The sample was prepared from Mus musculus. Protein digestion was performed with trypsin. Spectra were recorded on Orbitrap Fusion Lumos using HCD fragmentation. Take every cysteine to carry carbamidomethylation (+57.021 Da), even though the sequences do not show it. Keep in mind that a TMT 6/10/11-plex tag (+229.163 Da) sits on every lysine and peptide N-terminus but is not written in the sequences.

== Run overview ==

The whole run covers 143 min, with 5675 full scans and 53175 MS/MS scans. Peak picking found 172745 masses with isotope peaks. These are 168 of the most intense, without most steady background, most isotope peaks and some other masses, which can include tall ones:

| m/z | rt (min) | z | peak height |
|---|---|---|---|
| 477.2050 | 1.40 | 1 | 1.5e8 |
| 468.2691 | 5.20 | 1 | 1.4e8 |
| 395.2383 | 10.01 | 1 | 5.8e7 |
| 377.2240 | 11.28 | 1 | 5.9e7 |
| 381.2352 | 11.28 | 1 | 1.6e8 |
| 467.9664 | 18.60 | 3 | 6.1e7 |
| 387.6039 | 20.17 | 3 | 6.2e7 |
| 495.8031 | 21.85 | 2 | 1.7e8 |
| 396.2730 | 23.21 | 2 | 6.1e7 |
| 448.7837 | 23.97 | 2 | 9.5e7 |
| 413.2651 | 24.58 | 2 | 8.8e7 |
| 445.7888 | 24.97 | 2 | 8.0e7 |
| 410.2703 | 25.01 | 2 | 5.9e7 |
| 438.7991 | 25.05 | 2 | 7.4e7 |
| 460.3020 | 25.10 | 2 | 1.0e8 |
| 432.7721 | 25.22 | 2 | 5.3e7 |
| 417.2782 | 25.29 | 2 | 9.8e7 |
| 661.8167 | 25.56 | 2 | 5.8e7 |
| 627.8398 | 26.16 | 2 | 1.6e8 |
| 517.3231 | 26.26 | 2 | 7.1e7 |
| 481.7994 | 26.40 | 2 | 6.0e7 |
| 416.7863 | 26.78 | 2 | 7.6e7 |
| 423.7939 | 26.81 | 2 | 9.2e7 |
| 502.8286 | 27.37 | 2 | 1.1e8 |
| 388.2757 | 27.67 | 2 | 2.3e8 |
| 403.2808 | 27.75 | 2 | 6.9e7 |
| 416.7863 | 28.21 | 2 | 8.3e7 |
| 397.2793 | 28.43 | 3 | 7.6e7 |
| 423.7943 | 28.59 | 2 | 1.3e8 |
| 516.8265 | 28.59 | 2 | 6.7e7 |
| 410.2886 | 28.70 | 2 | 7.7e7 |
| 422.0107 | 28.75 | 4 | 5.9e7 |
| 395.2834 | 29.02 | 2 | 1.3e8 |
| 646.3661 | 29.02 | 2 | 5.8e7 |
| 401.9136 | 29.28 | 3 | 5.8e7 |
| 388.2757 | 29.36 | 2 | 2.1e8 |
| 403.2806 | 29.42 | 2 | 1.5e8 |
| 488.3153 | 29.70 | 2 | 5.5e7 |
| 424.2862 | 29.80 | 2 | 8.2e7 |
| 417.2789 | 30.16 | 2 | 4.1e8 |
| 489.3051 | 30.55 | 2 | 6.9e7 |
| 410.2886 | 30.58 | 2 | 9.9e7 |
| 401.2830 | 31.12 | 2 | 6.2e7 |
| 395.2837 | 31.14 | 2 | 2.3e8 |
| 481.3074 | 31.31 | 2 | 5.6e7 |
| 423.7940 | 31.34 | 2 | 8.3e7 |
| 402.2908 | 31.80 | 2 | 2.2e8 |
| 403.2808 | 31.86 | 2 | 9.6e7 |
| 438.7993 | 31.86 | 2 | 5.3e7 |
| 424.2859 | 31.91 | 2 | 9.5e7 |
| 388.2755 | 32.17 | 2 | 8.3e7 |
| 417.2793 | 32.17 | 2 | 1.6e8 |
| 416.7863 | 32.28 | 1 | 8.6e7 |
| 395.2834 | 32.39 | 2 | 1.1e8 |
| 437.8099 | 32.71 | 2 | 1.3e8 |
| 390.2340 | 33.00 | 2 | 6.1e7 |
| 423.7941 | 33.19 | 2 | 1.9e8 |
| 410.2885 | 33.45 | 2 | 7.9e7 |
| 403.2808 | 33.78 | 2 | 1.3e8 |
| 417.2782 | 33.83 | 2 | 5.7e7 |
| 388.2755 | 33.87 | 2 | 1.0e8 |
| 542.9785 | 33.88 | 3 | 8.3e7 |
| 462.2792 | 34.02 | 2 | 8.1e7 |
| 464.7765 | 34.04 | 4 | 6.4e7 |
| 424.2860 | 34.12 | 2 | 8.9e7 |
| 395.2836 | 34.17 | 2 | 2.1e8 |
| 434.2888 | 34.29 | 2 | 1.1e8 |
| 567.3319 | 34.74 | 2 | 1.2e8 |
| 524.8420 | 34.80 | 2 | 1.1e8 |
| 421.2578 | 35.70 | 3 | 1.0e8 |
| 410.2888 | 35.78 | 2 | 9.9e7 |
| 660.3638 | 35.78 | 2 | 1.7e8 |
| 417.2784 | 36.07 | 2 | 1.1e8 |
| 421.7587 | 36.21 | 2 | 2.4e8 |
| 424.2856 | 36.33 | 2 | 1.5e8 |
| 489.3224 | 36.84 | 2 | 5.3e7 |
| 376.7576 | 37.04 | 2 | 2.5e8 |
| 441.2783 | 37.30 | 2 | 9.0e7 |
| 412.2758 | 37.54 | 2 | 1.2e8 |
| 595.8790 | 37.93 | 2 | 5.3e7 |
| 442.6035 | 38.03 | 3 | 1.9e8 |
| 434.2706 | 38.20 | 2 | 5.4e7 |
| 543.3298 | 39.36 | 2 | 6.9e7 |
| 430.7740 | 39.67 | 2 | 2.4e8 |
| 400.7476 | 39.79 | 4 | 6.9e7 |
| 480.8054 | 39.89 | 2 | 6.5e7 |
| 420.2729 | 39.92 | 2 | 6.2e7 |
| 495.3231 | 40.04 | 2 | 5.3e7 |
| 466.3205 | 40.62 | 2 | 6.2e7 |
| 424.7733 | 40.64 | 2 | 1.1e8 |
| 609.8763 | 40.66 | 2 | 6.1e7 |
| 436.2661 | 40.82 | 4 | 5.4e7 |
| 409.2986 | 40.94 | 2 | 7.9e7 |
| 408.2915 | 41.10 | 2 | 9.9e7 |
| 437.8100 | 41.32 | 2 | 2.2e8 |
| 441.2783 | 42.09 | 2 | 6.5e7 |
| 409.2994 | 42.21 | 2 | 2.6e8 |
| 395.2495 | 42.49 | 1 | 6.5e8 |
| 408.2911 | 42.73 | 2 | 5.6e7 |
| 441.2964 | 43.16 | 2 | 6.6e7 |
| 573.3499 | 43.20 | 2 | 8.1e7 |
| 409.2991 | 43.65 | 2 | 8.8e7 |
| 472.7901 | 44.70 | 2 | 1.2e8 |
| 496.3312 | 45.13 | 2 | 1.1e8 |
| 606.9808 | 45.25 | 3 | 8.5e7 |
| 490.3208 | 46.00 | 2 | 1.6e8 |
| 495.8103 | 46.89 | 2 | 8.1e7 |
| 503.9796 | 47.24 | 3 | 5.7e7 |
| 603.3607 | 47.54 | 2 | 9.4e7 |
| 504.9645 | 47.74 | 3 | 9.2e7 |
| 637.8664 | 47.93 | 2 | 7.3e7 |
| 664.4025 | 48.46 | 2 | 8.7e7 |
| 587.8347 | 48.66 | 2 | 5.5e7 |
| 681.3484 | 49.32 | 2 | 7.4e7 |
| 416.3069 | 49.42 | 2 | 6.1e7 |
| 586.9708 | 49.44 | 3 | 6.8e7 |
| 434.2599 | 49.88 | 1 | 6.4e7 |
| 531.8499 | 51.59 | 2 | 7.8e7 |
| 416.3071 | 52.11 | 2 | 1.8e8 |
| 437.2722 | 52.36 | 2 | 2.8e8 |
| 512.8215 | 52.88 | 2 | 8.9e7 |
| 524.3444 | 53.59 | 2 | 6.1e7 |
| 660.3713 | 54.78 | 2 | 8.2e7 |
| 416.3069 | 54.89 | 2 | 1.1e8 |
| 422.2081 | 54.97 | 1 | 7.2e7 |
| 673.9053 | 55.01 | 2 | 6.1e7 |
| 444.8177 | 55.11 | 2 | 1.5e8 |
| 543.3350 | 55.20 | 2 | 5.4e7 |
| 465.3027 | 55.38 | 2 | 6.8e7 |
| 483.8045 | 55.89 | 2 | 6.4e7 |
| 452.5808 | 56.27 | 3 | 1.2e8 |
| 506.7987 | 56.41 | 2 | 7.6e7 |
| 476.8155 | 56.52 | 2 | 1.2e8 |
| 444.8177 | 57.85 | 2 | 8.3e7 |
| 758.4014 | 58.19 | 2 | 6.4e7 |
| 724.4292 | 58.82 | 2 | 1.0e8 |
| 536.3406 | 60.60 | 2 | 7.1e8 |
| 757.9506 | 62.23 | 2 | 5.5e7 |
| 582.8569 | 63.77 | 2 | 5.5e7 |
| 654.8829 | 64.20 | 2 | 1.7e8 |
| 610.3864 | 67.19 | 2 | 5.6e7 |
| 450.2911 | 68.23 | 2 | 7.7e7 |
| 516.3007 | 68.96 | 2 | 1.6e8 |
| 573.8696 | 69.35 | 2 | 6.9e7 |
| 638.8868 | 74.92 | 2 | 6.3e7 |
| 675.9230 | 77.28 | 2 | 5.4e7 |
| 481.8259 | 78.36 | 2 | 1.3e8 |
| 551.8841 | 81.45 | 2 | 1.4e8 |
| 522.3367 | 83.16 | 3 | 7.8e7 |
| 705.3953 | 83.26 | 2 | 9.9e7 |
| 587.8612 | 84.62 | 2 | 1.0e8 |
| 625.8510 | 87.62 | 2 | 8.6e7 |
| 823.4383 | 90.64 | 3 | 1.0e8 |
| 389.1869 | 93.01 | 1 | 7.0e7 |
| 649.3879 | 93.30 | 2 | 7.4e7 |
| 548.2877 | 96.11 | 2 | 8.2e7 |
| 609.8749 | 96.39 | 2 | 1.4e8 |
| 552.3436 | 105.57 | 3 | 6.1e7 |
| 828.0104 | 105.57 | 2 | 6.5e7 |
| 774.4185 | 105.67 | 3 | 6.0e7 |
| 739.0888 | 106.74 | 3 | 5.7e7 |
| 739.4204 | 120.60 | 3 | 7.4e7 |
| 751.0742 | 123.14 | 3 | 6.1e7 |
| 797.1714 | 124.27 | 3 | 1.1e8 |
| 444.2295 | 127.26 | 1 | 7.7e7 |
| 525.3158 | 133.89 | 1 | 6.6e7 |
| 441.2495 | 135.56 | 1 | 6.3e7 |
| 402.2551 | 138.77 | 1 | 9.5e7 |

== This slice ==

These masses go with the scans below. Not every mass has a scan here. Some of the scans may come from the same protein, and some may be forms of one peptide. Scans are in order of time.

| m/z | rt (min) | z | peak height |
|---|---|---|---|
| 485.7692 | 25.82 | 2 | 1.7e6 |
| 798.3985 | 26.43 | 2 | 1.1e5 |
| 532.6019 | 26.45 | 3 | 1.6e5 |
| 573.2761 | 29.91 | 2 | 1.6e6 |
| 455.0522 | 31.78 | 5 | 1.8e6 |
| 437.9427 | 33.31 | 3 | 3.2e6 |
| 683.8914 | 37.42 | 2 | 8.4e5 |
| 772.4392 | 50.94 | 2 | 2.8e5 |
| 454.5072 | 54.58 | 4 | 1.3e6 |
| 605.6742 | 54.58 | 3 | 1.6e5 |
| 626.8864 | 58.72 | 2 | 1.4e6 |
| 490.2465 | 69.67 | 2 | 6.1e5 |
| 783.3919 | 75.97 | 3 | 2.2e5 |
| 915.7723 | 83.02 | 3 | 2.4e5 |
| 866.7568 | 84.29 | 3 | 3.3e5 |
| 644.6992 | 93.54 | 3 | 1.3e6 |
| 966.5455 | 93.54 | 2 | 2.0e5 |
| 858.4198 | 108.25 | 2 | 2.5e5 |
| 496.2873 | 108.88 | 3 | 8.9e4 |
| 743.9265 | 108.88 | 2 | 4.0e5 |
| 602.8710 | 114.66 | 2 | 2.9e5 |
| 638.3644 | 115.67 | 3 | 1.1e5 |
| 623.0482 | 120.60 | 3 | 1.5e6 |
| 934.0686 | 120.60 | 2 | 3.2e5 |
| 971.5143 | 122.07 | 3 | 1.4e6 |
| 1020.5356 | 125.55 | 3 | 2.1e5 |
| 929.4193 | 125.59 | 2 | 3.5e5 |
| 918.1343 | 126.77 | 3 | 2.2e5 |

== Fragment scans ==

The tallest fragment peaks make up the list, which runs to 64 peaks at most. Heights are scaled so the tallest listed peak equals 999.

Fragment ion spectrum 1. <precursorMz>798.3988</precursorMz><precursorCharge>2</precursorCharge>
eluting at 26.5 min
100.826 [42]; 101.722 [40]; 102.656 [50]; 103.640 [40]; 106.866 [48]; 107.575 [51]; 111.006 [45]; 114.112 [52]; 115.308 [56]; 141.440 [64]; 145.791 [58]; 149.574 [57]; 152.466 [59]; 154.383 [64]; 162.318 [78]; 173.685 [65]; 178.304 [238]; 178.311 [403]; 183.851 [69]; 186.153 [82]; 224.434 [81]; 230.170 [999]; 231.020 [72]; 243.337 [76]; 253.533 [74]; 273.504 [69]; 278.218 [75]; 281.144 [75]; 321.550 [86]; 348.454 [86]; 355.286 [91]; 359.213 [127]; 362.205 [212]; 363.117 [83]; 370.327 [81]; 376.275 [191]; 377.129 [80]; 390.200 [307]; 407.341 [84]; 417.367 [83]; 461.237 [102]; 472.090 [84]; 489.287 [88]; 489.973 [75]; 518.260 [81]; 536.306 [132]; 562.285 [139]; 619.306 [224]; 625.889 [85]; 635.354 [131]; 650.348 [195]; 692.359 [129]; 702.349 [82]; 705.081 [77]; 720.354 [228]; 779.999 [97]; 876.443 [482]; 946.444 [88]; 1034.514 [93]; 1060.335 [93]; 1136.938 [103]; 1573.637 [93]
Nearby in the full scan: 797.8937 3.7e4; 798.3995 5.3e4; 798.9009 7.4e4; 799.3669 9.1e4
Proposed peptides:
  CATGTPENCK, almost certain
Source protein: Xanthine dehydrogenase/oxidase (Xdh, Q00519)
Peaks accounted for: 376.275 (y(1)); 536.306 (y(2)); 650.348 (y(3)); 876.443 (y(5)); 1034.514 (y(7)); 390.200 (b(1)); 461.237 (b(2)); 562.285 (b(3)); 619.306 (b(4)); 720.354 (b(5)); 946.444 (b(7)); 702.349 (b(5)-18); 362.205 (a(1)); 692.359 (a(5)); 230.170 (whole tag)

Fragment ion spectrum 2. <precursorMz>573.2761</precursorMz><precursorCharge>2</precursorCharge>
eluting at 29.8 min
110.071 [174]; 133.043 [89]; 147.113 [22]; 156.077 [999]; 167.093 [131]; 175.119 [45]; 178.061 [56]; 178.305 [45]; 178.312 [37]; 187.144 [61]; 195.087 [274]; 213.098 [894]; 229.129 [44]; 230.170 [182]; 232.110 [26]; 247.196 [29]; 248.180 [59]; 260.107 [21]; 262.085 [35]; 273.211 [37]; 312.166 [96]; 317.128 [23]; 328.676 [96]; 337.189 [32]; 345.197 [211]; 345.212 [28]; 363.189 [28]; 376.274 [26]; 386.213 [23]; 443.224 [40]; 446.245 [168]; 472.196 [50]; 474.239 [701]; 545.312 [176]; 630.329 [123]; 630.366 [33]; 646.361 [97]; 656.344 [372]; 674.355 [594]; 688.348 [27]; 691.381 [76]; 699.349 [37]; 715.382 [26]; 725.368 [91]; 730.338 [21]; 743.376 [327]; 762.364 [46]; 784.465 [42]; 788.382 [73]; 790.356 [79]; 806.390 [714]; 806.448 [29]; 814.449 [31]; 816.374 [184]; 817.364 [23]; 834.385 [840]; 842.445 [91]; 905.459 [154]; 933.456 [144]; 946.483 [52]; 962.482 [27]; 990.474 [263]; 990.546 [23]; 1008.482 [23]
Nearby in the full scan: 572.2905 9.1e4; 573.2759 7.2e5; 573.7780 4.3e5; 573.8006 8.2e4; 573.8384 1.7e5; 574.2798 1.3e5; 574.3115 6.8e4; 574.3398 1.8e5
Proposed peptides:
  DEVTCVGH, almost certain
Source protein: Xanthine dehydrogenase/oxidase (Xdh, Q00519)
Peaks accounted for: 156.077 (y(1)); 213.098 (y(2)); 312.166 (y(3)); 472.196 (y(4)); 345.197 (b(1)); 474.239 (b(2)); 674.355 (b(4)); 834.385 (b(5)); 933.456 (b(6)); 990.474 (b(7)); 195.087 (y(2)-18); 656.344 (b(4)-18); 816.374 (b(5)-18); 446.245 (a(2)); 545.312 (a(3)); 646.361 (a(4)); 806.390 (a(5)); 905.459 (a(6)); 962.482 (a(7)); 232.110 (int CV-28); 260.107 (int CV); 262.085 (int TC); 317.128 (int CVG); 110.071 (Imm-H); 133.043 (Imm-C(cam)); 230.170 (whole tag)

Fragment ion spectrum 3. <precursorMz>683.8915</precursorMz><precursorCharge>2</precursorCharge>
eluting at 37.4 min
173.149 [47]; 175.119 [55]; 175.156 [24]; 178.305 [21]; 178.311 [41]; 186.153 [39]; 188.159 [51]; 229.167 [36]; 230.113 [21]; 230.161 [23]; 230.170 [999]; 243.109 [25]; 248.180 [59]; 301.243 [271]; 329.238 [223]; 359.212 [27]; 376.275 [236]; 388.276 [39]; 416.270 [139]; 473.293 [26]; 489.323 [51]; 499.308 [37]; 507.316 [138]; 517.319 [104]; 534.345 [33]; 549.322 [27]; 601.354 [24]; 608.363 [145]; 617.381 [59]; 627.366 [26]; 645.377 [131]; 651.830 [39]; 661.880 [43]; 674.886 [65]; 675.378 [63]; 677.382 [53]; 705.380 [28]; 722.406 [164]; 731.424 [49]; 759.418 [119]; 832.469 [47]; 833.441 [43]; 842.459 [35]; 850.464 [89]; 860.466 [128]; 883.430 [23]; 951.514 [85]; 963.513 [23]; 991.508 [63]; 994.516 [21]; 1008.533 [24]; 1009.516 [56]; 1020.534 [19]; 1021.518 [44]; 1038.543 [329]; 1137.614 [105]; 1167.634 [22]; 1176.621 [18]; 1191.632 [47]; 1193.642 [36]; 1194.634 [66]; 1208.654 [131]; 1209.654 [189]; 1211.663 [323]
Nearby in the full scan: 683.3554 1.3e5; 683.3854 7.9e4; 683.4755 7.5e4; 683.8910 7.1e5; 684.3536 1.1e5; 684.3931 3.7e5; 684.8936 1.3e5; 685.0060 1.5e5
Proposed peptides:
  VSTQNTMK, almost certain
Source protein: Xanthine dehydrogenase/oxidase (Xdh, Q00519)
Peaks accounted for: 376.275 (y(1)); 507.316 (y(2)); 608.363 (y(3)); 722.406 (y(4)); 850.464 (y(5)); 951.514 (y(6)); 1038.543 (y(7)); 329.238 (b(1)); 416.270 (b(2)); 517.319 (b(3)); 645.377 (b(4)); 759.418 (b(5)); 860.466 (b(6)); 991.508 (b(7)); 705.380 (y(4)-17); 833.441 (y(5)-17); 1020.534 (y(7)-18); 1021.518 (y(7)-17); 499.308 (b(3)-18); 627.366 (b(4)-18); 842.459 (b(6)-18); 301.243 (a(1)); 388.276 (a(2)); 489.323 (a(3)); 617.381 (a(4)); 731.424 (a(5)); 832.469 (a(6)); 963.513 (a(7)); 674.886 (prec-18^2); 675.378 (prec-17^2); 230.113 (int TQ); 243.109 (int QN); 230.170 (whole tag)

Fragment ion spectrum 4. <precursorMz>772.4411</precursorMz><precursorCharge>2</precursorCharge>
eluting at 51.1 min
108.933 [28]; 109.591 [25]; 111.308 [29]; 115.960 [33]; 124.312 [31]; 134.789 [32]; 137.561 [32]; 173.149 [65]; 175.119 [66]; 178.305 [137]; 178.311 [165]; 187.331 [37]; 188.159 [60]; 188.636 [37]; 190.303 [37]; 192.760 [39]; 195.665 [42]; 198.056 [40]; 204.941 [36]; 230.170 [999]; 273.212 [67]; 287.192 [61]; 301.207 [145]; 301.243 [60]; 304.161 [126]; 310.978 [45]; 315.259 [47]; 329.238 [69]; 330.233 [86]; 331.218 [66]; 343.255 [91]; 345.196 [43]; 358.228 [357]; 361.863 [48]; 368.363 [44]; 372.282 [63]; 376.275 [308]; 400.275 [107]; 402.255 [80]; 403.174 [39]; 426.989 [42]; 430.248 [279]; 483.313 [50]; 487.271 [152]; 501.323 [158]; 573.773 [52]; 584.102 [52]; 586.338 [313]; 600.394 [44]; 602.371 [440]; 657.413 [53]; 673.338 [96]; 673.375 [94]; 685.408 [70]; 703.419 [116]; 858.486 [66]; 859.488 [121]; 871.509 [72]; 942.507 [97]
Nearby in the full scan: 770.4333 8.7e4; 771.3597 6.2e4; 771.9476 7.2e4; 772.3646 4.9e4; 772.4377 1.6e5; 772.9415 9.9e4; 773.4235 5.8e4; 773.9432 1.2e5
Proposed peptides:
  QLDSPATPEK, almost certain
Source protein: Xanthine dehydrogenase/oxidase (Xdh, Q00519)
Peaks accounted for: 376.275 (y(1)); 602.371 (y(3)); 703.419 (y(4)); 871.509 (y(6)); 358.228 (b(1)); 586.338 (b(3)); 673.375 (b(4)); 942.507 (b(7)); 685.408 (y(4)-18); 330.233 (a(1)); 230.170 (whole tag)

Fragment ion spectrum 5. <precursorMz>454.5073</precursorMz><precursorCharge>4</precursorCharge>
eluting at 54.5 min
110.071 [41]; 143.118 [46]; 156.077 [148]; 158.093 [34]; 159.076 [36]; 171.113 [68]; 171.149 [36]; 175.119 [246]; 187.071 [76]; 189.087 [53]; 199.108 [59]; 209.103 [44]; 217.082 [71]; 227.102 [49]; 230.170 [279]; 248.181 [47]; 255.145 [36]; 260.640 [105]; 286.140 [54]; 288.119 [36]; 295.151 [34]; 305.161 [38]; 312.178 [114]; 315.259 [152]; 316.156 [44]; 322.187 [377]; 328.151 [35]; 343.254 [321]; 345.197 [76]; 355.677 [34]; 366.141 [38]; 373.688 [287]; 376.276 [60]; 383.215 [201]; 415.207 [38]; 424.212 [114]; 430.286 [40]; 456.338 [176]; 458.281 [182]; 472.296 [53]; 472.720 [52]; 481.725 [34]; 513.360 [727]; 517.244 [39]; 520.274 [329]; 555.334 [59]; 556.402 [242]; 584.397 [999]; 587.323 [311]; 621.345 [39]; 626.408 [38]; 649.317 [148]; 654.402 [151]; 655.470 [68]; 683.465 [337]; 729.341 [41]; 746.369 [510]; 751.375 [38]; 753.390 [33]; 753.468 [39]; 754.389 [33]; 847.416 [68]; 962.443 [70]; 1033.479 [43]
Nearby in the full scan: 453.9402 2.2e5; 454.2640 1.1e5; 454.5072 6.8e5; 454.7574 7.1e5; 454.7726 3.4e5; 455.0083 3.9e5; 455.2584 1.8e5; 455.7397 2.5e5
Proposed peptides:
  IIGAVVADTPEHAHR, almost certain
Source protein: Xanthine dehydrogenase/oxidase (Xdh, Q00519)
Peaks accounted for: 175.119 (y(1)); 312.178 (y(2)); 383.215 (y(3)); 520.274 (y(4)); 260.640 (y(4)^2); 649.317 (y(5)); 746.369 (y(6)); 373.688 (y(6)^2); 847.416 (y(7)); 424.212 (y(7)^2); 962.443 (y(8)); 481.725 (y(8)^2); 1033.479 (y(9)); 517.244 (y(9)^2); 343.254 (b(1)); 456.338 (b(2)); 513.360 (b(3)); 584.397 (b(4)); 683.465 (b(5)); 158.093 (y(1)-17); 295.151 (y(2)-17); 316.156 (y(5)-18^2); 729.341 (y(6)-17); 415.207 (y(7)-18^2); 472.720 (y(8)-18^2); 315.259 (a(1)); 556.402 (a(4)); 655.470 (a(5)); 143.118 (int IG-28); 159.076 (int AD-28); 171.113 (int IG); 187.071 (int AD); 189.087 (int DT-28); 199.108 (int TP); 209.103 (int HA); 217.082 (int DT); 227.102 (int PE); 286.140 (int VAD); 288.119 (int ADT); 328.151 (int TPE); 110.071 (Imm-H); 230.170 (whole tag)

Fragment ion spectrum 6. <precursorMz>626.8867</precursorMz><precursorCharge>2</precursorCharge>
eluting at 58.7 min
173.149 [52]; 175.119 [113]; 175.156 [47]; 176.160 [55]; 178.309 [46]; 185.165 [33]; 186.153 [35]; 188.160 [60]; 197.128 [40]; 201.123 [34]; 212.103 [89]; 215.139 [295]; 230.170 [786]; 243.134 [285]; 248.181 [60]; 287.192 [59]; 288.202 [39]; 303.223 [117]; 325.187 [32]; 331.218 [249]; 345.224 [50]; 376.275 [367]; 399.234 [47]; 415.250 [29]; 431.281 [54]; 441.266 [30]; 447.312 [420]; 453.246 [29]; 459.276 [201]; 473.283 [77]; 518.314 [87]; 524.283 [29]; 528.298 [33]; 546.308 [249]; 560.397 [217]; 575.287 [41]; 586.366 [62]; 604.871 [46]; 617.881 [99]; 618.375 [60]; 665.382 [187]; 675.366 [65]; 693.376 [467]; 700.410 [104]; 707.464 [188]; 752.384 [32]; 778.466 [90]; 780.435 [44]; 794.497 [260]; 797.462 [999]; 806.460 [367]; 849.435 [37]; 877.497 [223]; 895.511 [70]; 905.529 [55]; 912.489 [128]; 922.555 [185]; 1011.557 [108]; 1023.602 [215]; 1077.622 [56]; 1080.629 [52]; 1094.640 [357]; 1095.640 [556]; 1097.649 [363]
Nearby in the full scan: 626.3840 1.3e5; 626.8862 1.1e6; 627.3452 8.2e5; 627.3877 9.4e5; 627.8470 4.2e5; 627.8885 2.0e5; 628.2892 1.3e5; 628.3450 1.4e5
Proposed peptides:
  TQSFIAK, almost certain
Source protein: Xanthine dehydrogenase/oxidase (Xdh, Q00519)
Peaks accounted for: 376.275 (y(1)); 447.312 (y(2)); 560.397 (y(3)); 707.464 (y(4)); 794.497 (y(5)); 922.555 (y(6)); 331.218 (b(1)); 459.276 (b(2)); 546.308 (b(3)); 693.376 (b(4)); 806.460 (b(5)); 877.497 (b(6)); 905.529 (y(6)-17); 441.266 (b(2)-18); 528.298 (b(3)-18); 675.366 (b(4)-18); 303.223 (a(1)); 431.281 (a(2)); 518.314 (a(3)); 665.382 (a(4)); 778.466 (a(5)); 617.881 (prec-18^2); 618.375 (prec-17^2); 230.170 (whole tag)

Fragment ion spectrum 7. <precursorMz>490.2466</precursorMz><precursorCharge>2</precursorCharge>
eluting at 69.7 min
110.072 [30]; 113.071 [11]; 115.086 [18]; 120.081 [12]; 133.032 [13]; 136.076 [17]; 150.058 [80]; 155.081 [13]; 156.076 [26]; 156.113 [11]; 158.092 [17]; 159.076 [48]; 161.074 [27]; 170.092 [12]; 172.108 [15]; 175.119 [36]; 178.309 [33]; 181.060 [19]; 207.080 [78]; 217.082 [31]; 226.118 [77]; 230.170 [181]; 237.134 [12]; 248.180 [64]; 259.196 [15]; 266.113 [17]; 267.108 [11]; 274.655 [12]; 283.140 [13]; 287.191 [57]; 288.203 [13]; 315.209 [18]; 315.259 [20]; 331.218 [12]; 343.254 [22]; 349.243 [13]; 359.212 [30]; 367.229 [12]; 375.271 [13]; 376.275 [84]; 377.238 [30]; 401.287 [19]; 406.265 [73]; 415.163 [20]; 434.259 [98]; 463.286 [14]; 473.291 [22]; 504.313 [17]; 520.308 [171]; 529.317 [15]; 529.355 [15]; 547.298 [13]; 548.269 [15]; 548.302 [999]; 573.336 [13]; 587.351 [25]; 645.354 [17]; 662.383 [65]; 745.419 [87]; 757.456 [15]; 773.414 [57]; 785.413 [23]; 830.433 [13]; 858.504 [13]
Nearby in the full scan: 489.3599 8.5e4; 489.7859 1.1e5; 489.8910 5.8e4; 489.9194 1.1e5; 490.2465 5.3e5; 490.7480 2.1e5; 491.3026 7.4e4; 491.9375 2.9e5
Proposed peptides:
  GFGGPQGM, almost certain
Source protein: Xanthine dehydrogenase/oxidase (Xdh, Q00519)
Peaks accounted for: 150.058 (y(1)); 207.080 (y(2)); 287.191 (b(1)); 434.259 (b(2)); 548.302 (b(4)); 645.354 (b(5)); 773.414 (b(6)); 830.433 (b(7)); 415.163 (y(4)-17); 259.196 (a(1)); 406.265 (a(2)); 463.286 (a(3)); 520.308 (a(4)); 745.419 (a(6)); 155.081 (int GP); 226.118 (int PQ); 283.140 (int GPQ); 120.081 (Imm-F); 230.170 (whole tag)

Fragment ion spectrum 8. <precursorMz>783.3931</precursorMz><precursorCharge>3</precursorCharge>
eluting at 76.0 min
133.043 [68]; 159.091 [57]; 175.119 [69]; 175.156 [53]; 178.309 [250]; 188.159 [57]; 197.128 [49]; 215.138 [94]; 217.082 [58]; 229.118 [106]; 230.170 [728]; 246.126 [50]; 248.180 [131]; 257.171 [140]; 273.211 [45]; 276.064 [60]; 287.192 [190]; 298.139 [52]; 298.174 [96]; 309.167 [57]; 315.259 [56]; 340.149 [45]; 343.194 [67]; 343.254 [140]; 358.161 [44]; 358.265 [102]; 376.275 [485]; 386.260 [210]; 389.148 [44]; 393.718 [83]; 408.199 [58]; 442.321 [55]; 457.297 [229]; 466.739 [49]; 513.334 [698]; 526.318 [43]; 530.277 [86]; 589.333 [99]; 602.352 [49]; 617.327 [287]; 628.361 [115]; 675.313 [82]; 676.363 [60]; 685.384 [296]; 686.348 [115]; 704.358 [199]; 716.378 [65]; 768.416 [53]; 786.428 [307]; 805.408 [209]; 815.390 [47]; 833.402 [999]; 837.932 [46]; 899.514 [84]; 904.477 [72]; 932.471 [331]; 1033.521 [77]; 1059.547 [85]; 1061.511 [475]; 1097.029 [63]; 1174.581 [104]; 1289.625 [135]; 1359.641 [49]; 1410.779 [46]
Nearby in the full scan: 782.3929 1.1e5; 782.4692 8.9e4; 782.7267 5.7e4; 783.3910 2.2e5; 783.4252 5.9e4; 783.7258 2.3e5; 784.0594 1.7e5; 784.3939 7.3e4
Proposed peptides:
  GVACSEVEIDCLTGDHK, almost certain
Source protein: Xanthine dehydrogenase/oxidase (Xdh, Q00519)
Peaks accounted for: 376.275 (y(1)); 513.334 (y(2)); 257.171 (y(2)^2); 628.361 (y(3)); 685.384 (y(4)); 343.194 (y(4)^2); 786.428 (y(5)); 393.718 (y(5)^2); 899.514 (y(6)); 1059.547 (y(7)); 530.277 (y(7)^2); 287.192 (b(1)); 386.260 (b(2)); 457.297 (b(3)); 617.327 (b(4)); 704.358 (b(5)); 833.402 (b(6)); 932.471 (b(7)); 1061.511 (b(8)); 1289.625 (b(10)); 768.416 (y(5)-18); 686.348 (b(5)-18); 815.390 (b(6)-18); 358.265 (a(2)); 589.333 (a(4)); 676.363 (a(5)); 805.408 (a(6)); 904.477 (a(7)); 1033.521 (a(8)); 1174.581 (prec^2); 197.128 (int LT-18); 215.138 (int LT); 217.082 (int SE); 229.118 (int EV); 276.064 (int DC); 340.149 (int EVE-18); 358.161 (int EVE); 389.148 (int IDC); 133.043 (Imm-C(cam)); 230.170 (whole tag)

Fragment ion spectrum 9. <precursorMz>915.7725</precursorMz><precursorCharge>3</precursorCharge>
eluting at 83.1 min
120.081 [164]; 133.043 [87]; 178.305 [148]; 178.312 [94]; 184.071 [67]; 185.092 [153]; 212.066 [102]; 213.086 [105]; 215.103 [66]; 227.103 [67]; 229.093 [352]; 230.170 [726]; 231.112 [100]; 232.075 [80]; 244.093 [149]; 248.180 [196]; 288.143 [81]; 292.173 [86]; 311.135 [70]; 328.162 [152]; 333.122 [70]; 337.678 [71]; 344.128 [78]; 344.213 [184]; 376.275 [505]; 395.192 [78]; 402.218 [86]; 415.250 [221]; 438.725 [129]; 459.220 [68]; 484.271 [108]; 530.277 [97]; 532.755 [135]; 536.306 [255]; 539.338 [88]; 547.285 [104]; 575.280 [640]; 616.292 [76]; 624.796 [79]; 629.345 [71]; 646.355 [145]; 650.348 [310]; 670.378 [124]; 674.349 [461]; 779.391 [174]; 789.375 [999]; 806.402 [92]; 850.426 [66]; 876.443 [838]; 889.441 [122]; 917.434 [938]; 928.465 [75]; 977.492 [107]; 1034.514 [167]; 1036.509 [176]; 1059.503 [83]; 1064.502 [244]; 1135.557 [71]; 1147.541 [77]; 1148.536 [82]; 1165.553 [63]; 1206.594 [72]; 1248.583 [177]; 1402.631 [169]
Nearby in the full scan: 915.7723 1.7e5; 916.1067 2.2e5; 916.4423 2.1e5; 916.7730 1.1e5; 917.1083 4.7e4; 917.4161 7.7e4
Compared with scan 1, the neutral mass is about 1149.51 Da heavier. The peaks in common include scan 1's y(1), y(2), y(3), y(5) and y(7).
Proposed peptides:
  NACVDQFTTLCATGTPENCK, almost certain
Source protein: Xanthine dehydrogenase/oxidase (Xdh, Q00519)
Peaks accounted for: 376.275 (y(1)); 536.306 (y(2)); 650.348 (y(3)); 779.391 (y(4)); 876.443 (y(5)); 438.725 (y(5)^2); 977.492 (y(6)); 1034.514 (y(7)); 1135.557 (y(8)); 1206.594 (y(9)); 344.213 (b(1)); 415.250 (b(2)); 575.280 (b(3)); 674.349 (b(4)); 789.375 (b(5)); 917.434 (b(6)); 1064.502 (b(7)); 1165.553 (b(8)); 1147.541 (b(8)-18); 1248.583 (b(9)-18); 547.285 (a(3)); 646.355 (a(4)); 889.441 (a(6)); 1036.509 (a(7)); 215.103 (int VD); 227.103 (int PE); 232.075 (int AC); 244.093 (int DQ); 333.122 (int CAT); 120.081 (Imm-F); 133.043 (Imm-C(cam)); 230.170 (whole tag); 1148.536 (b(8)-18 13C)

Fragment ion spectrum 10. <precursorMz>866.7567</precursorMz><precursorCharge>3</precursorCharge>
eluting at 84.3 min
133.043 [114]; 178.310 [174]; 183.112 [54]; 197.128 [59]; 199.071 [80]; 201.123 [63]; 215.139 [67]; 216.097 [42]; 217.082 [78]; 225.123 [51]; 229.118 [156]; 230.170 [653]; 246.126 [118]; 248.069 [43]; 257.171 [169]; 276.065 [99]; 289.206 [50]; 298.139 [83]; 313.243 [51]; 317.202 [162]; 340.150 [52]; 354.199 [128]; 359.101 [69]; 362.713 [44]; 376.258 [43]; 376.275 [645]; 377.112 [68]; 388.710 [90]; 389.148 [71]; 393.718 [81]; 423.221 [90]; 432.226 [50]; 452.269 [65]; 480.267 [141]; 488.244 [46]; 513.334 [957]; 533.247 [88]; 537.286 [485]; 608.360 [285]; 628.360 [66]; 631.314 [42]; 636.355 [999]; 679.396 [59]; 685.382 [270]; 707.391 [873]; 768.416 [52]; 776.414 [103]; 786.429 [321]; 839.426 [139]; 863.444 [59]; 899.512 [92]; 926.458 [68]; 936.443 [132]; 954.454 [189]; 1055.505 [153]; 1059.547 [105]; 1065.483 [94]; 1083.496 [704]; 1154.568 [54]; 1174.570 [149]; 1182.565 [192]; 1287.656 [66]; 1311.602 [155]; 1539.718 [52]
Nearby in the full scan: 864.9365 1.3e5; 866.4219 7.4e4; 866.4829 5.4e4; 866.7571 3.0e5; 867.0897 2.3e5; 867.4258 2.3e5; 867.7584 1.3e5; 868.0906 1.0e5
Relative to scan 8, this peptide measures about 250.09 Da heavier. Recurring here: scan 8's y(2), y(2)^2, y(3), y(4), y(5), y(5)^2, y(6) and y(7). Moved by the same mass: scan 8's b(1) to 537.286 (b(3) here), b(2) to 636.355 (b(4) here), b(3) to 707.391 (b(5) here), b(5) to 954.454 (b(7) here), b(6) to 1083.496 (b(8) here).
Proposed peptides:
  SYGVACSEVEIDCLTGDHK, almost certain
Source protein: Xanthine dehydrogenase/oxidase (Xdh, Q00519)
Peaks accounted for: 376.275 (y(1)); 513.334 (y(2)); 257.171 (y(2)^2); 628.360 (y(3)); 685.382 (y(4)); 786.429 (y(5)); 393.718 (y(5)^2); 899.512 (y(6)); 1059.547 (y(7)); 1174.570 (y(8)); 1287.656 (y(9)); 317.202 (b(1)); 480.267 (b(2)); 537.286 (b(3)); 636.355 (b(4)); 707.391 (b(5)); 954.454 (b(7)); 1083.496 (b(8)); 1182.565 (b(9)); 1311.602 (b(10)); 1539.718 (b(12)); 768.416 (y(5)-18); 936.443 (b(7)-18); 1065.483 (b(8)-18); 289.206 (a(1)); 452.269 (a(2)); 608.360 (a(4)); 679.396 (a(5)); 926.458 (a(7)); 1055.505 (a(8)); 1154.568 (a(9)); 197.128 (int LT-18); 199.071 (int SE-18); 201.123 (int EV-28); 215.139 (int LT); 217.082 (int SE); 229.118 (int EV); 248.069 (int CS); 276.065 (int DC); 359.101 (int CSE-18); 377.112 (int CSE); 389.148 (int IDC); 133.043 (Imm-C(cam)); 230.170 (whole tag)

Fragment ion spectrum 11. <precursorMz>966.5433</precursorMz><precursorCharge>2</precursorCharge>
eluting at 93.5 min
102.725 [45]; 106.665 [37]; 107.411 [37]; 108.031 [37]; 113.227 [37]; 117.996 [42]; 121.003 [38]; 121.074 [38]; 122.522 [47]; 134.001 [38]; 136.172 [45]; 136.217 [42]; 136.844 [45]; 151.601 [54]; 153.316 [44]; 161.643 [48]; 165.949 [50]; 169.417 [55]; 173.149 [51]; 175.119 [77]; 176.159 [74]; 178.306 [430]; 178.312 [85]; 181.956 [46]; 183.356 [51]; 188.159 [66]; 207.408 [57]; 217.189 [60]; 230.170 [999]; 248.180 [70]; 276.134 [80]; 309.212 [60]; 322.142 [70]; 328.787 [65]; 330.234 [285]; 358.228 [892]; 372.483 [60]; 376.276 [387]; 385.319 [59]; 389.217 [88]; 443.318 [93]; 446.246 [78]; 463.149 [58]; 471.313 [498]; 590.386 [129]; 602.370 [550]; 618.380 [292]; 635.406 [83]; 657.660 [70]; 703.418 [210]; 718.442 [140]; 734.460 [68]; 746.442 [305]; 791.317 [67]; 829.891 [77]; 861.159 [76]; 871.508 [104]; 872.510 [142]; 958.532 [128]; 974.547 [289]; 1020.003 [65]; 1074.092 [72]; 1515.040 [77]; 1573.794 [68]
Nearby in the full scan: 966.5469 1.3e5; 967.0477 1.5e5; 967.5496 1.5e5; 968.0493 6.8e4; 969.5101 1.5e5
Against scan 4, this peptide measures about 388.20 Da heavier. The peaks in common include that scan's b(1), y(1), y(3), y(4) and y(6). Shifted by that mass: scan 4's b(3) to 974.547 (b(6) here).
Proposed peptides:
  QLFQLDSPATPEK, almost certain
Source protein: Xanthine dehydrogenase/oxidase (Xdh, Q00519)
Peaks accounted for: 376.276 (y(1)); 602.370 (y(3)); 703.418 (y(4)); 871.508 (y(6)); 958.532 (y(7)); 358.228 (b(1)); 471.313 (b(2)); 618.380 (b(3)); 746.442 (b(4)); 974.547 (b(6)); 330.234 (a(1)); 443.318 (a(2)); 590.386 (a(3)); 718.442 (a(4)); 276.134 (int FQ); 389.217 (int LFQ); 230.170 (whole tag)

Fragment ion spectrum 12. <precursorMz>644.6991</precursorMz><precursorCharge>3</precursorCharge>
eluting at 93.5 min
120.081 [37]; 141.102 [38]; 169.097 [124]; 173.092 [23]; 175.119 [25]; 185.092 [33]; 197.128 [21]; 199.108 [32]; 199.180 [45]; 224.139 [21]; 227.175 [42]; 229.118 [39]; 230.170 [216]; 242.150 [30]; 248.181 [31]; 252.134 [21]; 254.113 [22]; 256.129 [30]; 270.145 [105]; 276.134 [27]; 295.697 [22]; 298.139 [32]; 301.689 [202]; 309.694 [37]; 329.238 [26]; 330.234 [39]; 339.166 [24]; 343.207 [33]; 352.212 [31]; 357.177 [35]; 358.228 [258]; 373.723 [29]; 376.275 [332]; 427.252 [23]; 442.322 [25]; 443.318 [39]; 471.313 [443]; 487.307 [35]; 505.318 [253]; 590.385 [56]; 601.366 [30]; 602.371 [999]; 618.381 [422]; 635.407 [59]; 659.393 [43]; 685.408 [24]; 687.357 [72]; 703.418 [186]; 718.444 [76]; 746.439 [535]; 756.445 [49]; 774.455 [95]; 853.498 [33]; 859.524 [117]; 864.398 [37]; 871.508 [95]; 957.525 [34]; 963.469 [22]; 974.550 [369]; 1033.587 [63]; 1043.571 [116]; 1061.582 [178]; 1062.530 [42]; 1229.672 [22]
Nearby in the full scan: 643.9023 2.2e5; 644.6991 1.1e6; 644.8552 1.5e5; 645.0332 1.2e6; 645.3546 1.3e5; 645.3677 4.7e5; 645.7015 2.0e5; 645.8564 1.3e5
Same neutral mass as scan 11, in a different charge state and at about the same time. The peaks in common include scan 11's b(2), b(3), b(4), b(6), y(1), y(3), y(4) and y(6).
Proposed peptides:
  QLFQLDSPATPEK, almost certain
Source protein: Xanthine dehydrogenase/oxidase (Xdh, Q00519)
Peaks accounted for: 376.275 (y(1)); 505.318 (y(2)); 602.371 (y(3)); 301.689 (y(3)^2); 703.418 (y(4)); 352.212 (y(4)^2); 774.455 (y(5)); 871.508 (y(6)); 358.228 (b(1)); 471.313 (b(2)); 618.381 (b(3)); 746.439 (b(4)); 859.524 (b(5)); 974.550 (b(6)); 1061.582 (b(7)); 1229.672 (b(9)); 487.307 (y(2)-18); 685.408 (y(4)-18); 343.207 (y(4)-18^2); 756.445 (y(5)-18); 853.498 (y(6)-18); 427.252 (y(6)-18^2); 957.525 (b(6)-17); 1043.571 (b(7)-18); 330.234 (a(1)); 443.318 (a(2)); 590.385 (a(3)); 718.444 (a(4)); 1033.587 (a(7)); 141.102 (int PA-28); 169.097 (int PA); 173.092 (int AT); 185.092 (int SP); 199.108 (int TP); 229.118 (int LD); 242.150 (int QL); 252.134 (int PAT-18); 256.129 (int SPA); 270.145 (int PAT); 276.134 (int FQ); 357.177 (int QLD); 120.081 (Imm-F); 230.170 (whole tag)

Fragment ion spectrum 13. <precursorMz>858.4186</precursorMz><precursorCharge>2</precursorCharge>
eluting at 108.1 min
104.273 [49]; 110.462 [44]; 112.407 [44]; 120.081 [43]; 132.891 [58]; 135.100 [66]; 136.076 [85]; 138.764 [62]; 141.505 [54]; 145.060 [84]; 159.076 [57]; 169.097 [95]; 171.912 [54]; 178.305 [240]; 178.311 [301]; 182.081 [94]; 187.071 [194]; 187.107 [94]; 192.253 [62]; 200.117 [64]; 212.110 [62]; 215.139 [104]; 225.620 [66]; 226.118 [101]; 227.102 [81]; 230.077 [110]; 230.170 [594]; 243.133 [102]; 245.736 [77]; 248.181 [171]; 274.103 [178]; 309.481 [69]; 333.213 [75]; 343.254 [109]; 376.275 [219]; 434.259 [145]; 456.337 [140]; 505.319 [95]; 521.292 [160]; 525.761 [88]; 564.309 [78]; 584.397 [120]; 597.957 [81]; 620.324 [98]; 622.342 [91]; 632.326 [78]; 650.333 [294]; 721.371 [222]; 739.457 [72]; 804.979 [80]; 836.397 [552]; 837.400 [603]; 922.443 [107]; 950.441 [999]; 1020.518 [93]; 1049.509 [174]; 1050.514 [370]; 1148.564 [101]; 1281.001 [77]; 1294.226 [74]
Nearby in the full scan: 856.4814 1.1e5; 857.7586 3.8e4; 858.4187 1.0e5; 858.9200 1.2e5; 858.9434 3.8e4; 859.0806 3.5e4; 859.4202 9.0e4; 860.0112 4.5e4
Proposed peptides:
  GFSEADNVVSGELY, almost certain
Source protein: Xanthine dehydrogenase/oxidase (Xdh, Q00519)
Peaks accounted for: 182.081 (y(1)); 434.259 (b(2)); 521.292 (b(3)); 650.333 (b(4)); 721.371 (b(5)); 836.397 (b(6)); 950.441 (b(7)); 1049.509 (b(8)); 632.326 (b(4)-18); 622.342 (a(4)); 922.443 (a(7)); 274.103 (int SGE); 120.081 (Imm-F); 136.076 (Imm-Y); 230.170 (whole tag)

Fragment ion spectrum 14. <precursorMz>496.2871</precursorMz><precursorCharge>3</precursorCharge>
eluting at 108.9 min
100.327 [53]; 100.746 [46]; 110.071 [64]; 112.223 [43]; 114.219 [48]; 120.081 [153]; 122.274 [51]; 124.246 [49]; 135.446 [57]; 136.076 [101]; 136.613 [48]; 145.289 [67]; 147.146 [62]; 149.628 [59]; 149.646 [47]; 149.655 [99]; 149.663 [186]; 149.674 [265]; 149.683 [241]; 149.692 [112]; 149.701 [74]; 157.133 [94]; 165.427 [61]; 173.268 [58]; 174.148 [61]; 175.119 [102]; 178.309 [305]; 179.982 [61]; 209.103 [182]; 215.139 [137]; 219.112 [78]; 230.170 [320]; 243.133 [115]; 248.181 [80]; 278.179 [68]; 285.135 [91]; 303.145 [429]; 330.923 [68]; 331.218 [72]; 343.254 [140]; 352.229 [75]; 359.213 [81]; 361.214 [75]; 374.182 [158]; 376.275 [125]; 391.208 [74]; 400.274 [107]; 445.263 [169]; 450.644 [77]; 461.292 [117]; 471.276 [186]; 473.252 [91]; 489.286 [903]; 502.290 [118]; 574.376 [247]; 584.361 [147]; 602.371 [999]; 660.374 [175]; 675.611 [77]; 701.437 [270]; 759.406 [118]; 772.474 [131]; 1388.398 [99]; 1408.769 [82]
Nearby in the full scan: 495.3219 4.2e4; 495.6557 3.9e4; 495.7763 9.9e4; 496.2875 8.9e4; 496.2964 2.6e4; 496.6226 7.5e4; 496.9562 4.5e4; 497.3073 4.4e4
Proposed peptides:
  TGTIVALEVAHF, almost certain
Source protein: Xanthine dehydrogenase/oxidase (Xdh, Q00519)
Peaks accounted for: 303.145 (y(2)); 374.182 (y(3)); 473.252 (y(4)); 331.218 (b(1)); 489.286 (b(3)); 602.371 (b(4)); 701.437 (b(5)); 772.474 (b(6)); 285.135 (y(2)-18); 471.276 (b(3)-18); 584.361 (b(4)-18); 461.292 (a(3)); 574.376 (a(4)); 209.103 (int AH); 215.139 (int TI); 243.133 (int LE); 110.071 (Imm-H); 120.081 (Imm-F); 230.170 (whole tag)

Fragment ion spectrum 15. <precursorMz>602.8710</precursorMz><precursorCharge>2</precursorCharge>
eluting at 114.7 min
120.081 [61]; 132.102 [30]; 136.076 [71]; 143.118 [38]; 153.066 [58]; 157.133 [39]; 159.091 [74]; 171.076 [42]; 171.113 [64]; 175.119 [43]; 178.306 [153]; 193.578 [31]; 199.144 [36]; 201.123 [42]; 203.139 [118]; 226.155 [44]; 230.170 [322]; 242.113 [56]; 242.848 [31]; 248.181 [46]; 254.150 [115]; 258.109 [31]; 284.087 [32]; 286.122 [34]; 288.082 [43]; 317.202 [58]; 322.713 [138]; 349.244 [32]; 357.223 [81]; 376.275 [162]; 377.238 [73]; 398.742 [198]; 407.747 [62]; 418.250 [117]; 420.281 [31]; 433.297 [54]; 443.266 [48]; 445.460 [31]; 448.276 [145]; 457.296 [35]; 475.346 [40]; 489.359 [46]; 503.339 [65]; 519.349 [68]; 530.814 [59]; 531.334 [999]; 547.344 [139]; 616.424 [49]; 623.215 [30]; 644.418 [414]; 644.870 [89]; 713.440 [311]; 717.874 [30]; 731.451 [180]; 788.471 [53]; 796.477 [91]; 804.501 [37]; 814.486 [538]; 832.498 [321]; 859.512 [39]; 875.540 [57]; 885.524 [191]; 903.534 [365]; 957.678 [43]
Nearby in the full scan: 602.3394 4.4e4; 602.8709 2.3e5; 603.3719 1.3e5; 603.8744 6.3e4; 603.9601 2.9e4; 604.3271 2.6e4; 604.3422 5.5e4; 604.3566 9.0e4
Proposed peptides:
  STLISTAVAL, almost certain
Source protein: Xanthine dehydrogenase/oxidase (Xdh, Q00519)
Peaks accounted for: 132.102 (y(1)); 203.139 (y(2)); 317.202 (b(1)); 418.250 (b(2)); 531.334 (b(3)); 644.418 (b(4)); 731.451 (b(5)); 832.498 (b(6)); 903.534 (b(7)); 713.440 (b(5)-18); 814.486 (b(6)-18); 885.524 (b(7)-18); 503.339 (a(3)); 616.424 (a(4)); 804.501 (a(6)); 875.540 (a(7)); 143.118 (int AV-28); 171.113 (int AV); 201.123 (int IS); 230.170 (whole tag)

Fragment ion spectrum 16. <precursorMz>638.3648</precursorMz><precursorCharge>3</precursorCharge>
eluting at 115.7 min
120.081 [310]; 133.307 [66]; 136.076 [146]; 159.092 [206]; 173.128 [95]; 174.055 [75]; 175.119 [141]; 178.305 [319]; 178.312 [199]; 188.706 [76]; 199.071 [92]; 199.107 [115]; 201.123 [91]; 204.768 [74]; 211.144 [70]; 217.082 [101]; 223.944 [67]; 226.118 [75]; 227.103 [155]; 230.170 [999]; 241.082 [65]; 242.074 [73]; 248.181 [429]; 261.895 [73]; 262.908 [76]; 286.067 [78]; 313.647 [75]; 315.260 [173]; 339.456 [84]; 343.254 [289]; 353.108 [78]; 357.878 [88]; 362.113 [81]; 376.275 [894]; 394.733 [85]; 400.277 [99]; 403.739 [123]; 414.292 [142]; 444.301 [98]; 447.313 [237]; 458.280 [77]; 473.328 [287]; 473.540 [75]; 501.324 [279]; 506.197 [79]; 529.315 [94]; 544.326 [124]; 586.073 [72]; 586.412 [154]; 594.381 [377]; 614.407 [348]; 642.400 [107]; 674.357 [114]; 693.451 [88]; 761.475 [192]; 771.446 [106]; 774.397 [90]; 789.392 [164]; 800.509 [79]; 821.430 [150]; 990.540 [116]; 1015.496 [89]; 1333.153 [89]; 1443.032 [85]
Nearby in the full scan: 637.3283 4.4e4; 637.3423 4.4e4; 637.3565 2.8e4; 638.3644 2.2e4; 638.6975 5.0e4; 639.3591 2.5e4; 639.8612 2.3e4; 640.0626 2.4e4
Proposed peptides:
  ITGIFNDETVFAK, almost certain
Source protein: Xanthine dehydrogenase/oxidase (Xdh, Q00519)
Peaks accounted for: 376.275 (y(1)); 447.313 (y(2)); 594.381 (y(3)); 693.451 (y(4)); 343.254 (b(1)); 444.301 (b(2)); 501.324 (b(3)); 614.407 (b(4)); 761.475 (b(5)); 990.540 (b(7)); 315.260 (a(1)); 473.328 (a(3)); 586.412 (a(4)); 120.081 (Imm-F); 230.170 (whole tag)

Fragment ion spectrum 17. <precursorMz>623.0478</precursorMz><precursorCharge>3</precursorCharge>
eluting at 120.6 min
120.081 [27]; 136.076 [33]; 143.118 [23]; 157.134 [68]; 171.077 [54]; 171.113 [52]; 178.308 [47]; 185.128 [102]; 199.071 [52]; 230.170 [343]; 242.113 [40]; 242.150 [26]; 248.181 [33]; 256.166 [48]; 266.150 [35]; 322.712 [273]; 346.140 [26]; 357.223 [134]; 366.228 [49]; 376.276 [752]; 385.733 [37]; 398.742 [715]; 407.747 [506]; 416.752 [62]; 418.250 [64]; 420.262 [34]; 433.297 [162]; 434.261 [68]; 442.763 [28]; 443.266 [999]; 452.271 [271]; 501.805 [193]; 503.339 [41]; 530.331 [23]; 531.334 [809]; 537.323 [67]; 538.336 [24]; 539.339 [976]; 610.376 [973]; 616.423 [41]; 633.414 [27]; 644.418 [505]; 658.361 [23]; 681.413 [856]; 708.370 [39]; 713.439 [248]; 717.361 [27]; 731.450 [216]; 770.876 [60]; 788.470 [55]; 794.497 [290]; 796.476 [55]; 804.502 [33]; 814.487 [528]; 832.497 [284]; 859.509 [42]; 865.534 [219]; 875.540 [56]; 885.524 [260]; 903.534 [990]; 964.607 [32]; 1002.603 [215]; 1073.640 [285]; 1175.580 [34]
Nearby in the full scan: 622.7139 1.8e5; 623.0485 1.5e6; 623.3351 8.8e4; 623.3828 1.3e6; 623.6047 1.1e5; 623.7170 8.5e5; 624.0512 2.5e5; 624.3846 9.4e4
Against scan 15, this peptide measures about 662.39 Da heavier. Shared peaks include that scan's b(2), b(3), b(4), b(5), b(6) and b(7). Shifted by that mass: scan 15's y(1) to 794.497 (y(5) here), y(2) to 865.534 (y(6) here).
Proposed peptides:
  STLISTAVALAAYK, almost certain
Source protein: Xanthine dehydrogenase/oxidase (Xdh, Q00519)
Peaks accounted for: 376.276 (y(1)); 539.339 (y(2)); 610.376 (y(3)); 681.413 (y(4)); 794.497 (y(5)); 865.534 (y(6)); 964.607 (y(7)); 418.250 (b(2)); 531.334 (b(3)); 644.418 (b(4)); 731.450 (b(5)); 832.497 (b(6)); 903.534 (b(7)); 1002.603 (b(8)); 1073.640 (b(9)); 713.439 (b(5)-18); 814.487 (b(6)-18); 885.524 (b(7)-18); 503.339 (a(3)); 616.423 (a(4)); 804.502 (a(6)); 875.540 (a(7)); 143.118 (int AV-28); 157.134 (int AL-28); 171.113 (int AV); 185.128 (int AL); 242.150 (int AVA); 256.166 (int ALA); 136.076 (Imm-Y); 230.170 (whole tag)

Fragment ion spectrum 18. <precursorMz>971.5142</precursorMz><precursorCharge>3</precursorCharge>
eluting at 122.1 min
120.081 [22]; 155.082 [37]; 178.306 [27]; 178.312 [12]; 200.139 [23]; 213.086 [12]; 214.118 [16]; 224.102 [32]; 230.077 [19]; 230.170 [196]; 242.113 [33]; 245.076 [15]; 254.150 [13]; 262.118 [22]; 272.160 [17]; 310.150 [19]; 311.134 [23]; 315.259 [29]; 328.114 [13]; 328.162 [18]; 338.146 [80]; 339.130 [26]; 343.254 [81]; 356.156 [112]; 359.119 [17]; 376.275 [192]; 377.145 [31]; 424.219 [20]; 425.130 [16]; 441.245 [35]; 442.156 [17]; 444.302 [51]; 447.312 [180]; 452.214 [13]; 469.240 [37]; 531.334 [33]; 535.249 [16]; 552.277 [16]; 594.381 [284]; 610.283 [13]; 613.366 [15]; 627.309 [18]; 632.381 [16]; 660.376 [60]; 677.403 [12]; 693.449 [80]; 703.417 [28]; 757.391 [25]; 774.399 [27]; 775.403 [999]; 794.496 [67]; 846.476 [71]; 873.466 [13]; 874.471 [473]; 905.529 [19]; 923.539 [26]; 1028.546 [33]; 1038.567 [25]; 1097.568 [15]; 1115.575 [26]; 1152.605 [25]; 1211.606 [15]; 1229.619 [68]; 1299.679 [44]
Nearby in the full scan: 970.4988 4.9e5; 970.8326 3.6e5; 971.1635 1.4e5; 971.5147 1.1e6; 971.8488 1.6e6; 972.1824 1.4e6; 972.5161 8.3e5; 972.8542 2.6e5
Against scan 16, the neutral mass is about 999.45 Da heavier. Shared peaks include scan 16's b(1), b(2), y(1), y(2), y(3) and y(4).
Proposed peptides:
  LTSEDVPGSNITGIFNDETVFAK, almost certain
Source protein: Xanthine dehydrogenase/oxidase (Xdh, Q00519)
Peaks accounted for: 376.275 (y(1)); 447.312 (y(2)); 594.381 (y(3)); 693.449 (y(4)); 794.496 (y(5)); 923.539 (y(6)); 1038.567 (y(7)); 1152.605 (y(8)); 1299.679 (y(9)); 343.254 (b(1)); 444.302 (b(2)); 531.334 (b(3)); 660.376 (b(4)); 775.403 (b(5)); 874.471 (b(6)); 1028.546 (b(8)); 1115.575 (b(9)); 1229.619 (b(10)); 905.529 (y(6)-18); 757.391 (b(5)-18); 1097.568 (b(9)-18); 1211.606 (b(10)-18); 315.259 (a(1)); 632.381 (a(4)); 846.476 (a(6)); 155.082 (int PG); 224.102 (int PGS-18); 230.077 (int ND); 242.113 (int PGS); 245.076 (int ED); 254.150 (int VPG); 262.118 (int FN); 272.160 (int ITG); 356.156 (int PGSN); 359.119 (int NDE); 377.145 (int FND); 469.240 (int PGSNI); 120.081 (Imm-F); 230.170 (whole tag)

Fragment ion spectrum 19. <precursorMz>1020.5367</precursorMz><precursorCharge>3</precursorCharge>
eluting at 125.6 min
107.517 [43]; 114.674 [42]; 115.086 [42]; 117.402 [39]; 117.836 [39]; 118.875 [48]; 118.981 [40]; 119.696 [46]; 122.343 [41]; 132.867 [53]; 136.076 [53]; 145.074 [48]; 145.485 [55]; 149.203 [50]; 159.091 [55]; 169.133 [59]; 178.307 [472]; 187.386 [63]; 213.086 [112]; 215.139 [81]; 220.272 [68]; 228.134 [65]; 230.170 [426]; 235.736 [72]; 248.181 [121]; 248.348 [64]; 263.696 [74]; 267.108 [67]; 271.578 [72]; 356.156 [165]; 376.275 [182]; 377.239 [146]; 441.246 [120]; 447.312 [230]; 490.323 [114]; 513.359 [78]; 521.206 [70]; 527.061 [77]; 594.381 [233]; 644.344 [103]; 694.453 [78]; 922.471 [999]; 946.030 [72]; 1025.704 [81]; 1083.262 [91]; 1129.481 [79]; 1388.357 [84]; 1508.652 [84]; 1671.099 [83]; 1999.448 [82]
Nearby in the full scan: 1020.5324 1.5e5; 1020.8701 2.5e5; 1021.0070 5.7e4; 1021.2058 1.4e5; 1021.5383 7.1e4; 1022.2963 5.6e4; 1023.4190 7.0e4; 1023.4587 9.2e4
Relative to scan 18, this peptide measures about 147.07 Da heavier. Shared peaks include that scan's y(1), y(2) and y(3). Moved by the same mass: scan 18's b(1) to 490.323 (b(2) here), b(5) to 922.471 (b(6) here).
Proposed peptides:
  FLTSEDVPGSNITGIFNDETVFAK, highly likely
Source protein: Xanthine dehydrogenase/oxidase (Xdh, Q00519)
Peaks accounted for: 376.275 (y(1)); 447.312 (y(2)); 594.381 (y(3)); 377.239 (b(1)); 490.323 (b(2)); 922.471 (b(6)); 356.156 (int PGSN); 230.170 (whole tag)

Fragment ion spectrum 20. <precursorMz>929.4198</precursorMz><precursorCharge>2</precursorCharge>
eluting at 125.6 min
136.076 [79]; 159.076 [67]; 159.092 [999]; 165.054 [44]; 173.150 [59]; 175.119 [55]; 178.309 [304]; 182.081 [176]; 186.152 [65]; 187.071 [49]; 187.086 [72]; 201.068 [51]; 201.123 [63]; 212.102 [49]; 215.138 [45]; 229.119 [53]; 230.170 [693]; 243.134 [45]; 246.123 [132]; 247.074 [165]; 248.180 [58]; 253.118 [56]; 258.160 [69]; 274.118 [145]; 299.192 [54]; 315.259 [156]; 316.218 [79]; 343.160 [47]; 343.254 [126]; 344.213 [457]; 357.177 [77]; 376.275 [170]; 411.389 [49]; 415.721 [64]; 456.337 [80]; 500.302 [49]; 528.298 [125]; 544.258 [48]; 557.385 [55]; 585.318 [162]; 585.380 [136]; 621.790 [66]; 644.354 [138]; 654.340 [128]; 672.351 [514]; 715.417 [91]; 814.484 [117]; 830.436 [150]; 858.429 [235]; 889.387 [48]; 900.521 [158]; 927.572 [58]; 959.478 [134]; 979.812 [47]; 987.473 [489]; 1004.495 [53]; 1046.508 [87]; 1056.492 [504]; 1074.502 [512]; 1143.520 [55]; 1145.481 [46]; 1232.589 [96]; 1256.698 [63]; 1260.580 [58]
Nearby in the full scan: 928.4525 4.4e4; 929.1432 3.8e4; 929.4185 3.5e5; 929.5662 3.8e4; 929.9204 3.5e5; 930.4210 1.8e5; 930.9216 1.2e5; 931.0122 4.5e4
Proposed peptides:
  NPSGSWESWVMDAY, almost certain
Source protein: Xanthine dehydrogenase/oxidase (Xdh, Q00519)
Peaks accounted for: 182.081 (y(1)); 253.118 (y(2)); 344.213 (b(1)); 528.298 (b(3)); 585.318 (b(4)); 672.351 (b(5)); 858.429 (b(6)); 987.473 (b(7)); 1074.502 (b(8)); 1260.580 (b(9)); 654.340 (b(5)-18); 1056.492 (b(8)-18); 316.218 (a(1)); 500.302 (a(3)); 644.354 (a(5)); 830.436 (a(6)); 959.478 (a(7)); 1046.508 (a(8)); 1232.589 (a(9)); 159.076 (int DA-28); 187.071 (int DA); 246.123 (int SW-28); 247.074 (int MD); 274.118 (int SW); 136.076 (Imm-Y); 159.092 (Imm-W); 230.170 (whole tag)

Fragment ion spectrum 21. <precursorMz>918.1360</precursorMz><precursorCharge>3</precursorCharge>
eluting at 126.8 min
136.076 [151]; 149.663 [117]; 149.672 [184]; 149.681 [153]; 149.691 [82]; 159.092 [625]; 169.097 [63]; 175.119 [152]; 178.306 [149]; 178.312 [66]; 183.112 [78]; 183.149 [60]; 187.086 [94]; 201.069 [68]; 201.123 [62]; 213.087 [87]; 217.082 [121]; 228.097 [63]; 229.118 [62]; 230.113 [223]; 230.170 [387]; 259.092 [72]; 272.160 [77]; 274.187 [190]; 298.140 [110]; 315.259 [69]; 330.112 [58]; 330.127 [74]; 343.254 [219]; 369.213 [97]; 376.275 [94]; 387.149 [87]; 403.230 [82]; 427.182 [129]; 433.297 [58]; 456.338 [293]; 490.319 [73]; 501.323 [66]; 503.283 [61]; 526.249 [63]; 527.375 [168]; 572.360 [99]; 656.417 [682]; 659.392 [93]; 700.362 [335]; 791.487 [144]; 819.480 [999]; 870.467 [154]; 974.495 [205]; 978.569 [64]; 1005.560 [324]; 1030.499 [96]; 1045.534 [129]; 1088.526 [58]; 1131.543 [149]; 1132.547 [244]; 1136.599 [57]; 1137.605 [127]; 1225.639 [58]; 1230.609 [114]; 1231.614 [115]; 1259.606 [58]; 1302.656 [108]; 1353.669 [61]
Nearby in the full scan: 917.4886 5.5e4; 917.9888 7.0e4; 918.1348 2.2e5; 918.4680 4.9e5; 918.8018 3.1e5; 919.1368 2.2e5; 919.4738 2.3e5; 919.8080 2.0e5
Proposed peptides:
  LIAEYWMSEVAVTCGLPAEEVR, almost certain
Source protein: Xanthine dehydrogenase/oxidase (Xdh, Q00519)
Peaks accounted for: 175.119 (y(1)); 274.187 (y(2)); 403.230 (y(3)); 700.362 (y(6)); 870.467 (y(8)); 1030.499 (y(9)); 1131.543 (y(10)); 1230.609 (y(11)); 343.254 (b(1)); 456.338 (b(2)); 527.375 (b(3)); 656.417 (b(4)); 819.480 (b(5)); 1005.560 (b(6)); 1136.599 (b(7)); 315.259 (a(1)); 791.487 (a(5)); 169.097 (int PA); 183.112 (int VT-18); 201.123 (int VT); 217.082 (int SE); 229.118 (int EV); 259.092 (int EE); 272.160 (int AVT); 298.140 (int PAE); 330.127 (int AEE); 427.182 (int PAEE); 526.249 (int PAEEV); 136.076 (Imm-Y); 159.092 (Imm-W); 230.170 (whole tag); 1231.614 (y(11) 13C)

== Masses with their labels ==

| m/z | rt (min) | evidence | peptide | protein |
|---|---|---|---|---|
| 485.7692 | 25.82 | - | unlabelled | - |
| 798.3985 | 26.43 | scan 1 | CATGTPENCK | Xdh |
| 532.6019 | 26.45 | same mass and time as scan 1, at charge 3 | CATGTPENCK | Xdh |
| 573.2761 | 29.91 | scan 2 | DEVTCVGH | Xdh |
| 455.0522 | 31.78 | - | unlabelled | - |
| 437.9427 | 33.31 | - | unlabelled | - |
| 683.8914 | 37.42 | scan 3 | VSTQNTMK | Xdh |
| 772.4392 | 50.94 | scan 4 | QLDSPATPEK | Xdh |
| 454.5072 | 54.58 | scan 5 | IIGAVVADTPEHAHR | Xdh |
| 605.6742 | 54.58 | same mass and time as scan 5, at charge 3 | IIGAVVADTPEHAHR | Xdh |
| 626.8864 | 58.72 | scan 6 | TQSFIAK | Xdh |
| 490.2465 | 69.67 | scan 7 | GFGGPQGM | Xdh |
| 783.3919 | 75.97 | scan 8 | GVACSEVEIDCLTGDHK | Xdh |
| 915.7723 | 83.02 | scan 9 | NACVDQFTTLCATGTPENCK | Xdh |
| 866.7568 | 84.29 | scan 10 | SYGVACSEVEIDCLTGDHK | Xdh |
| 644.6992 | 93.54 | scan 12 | QLFQLDSPATPEK | Xdh |
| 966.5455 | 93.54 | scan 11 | QLFQLDSPATPEK | Xdh |
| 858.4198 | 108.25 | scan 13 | GFSEADNVVSGELY | Xdh |
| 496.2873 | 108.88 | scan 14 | TGTIVALEVAHF | Xdh |
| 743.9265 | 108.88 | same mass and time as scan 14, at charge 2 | TGTIVALEVAHF | Xdh |
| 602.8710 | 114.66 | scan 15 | STLISTAVAL | Xdh |
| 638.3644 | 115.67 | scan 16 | ITGIFNDETVFAK | Xdh |
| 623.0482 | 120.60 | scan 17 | STLISTAVALAAYK | Xdh |
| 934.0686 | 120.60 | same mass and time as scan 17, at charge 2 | STLISTAVALAAYK | Xdh |
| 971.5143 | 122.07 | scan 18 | LTSEDVPGSNITGIFNDETVFAK | Xdh |
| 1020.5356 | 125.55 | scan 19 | FLTSEDVPGSNITGIFNDETVFAK | Xdh |
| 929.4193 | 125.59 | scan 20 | NPSGSWESWVMDAY | Xdh |
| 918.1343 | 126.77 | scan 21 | LIAEYWMSEVAVTCGLPAEEVR | Xdh |

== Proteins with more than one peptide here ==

- Scans 1, 2, 3, 4, 5, 6, 7, 8, 9, 10, 11, 12, 13, 14, 15, 16, 17, 18, 19, 20 and 21: 20 peptides of Xanthine dehydrogenase/oxidase (Xdh, Q00519). These scans cover residues 637-683, 725-738, 767-781, 808-821, 856-867, 916-945, 1111-1124, 1157-1175, 1295-1307 and 1310-1329 of its 1335 residues.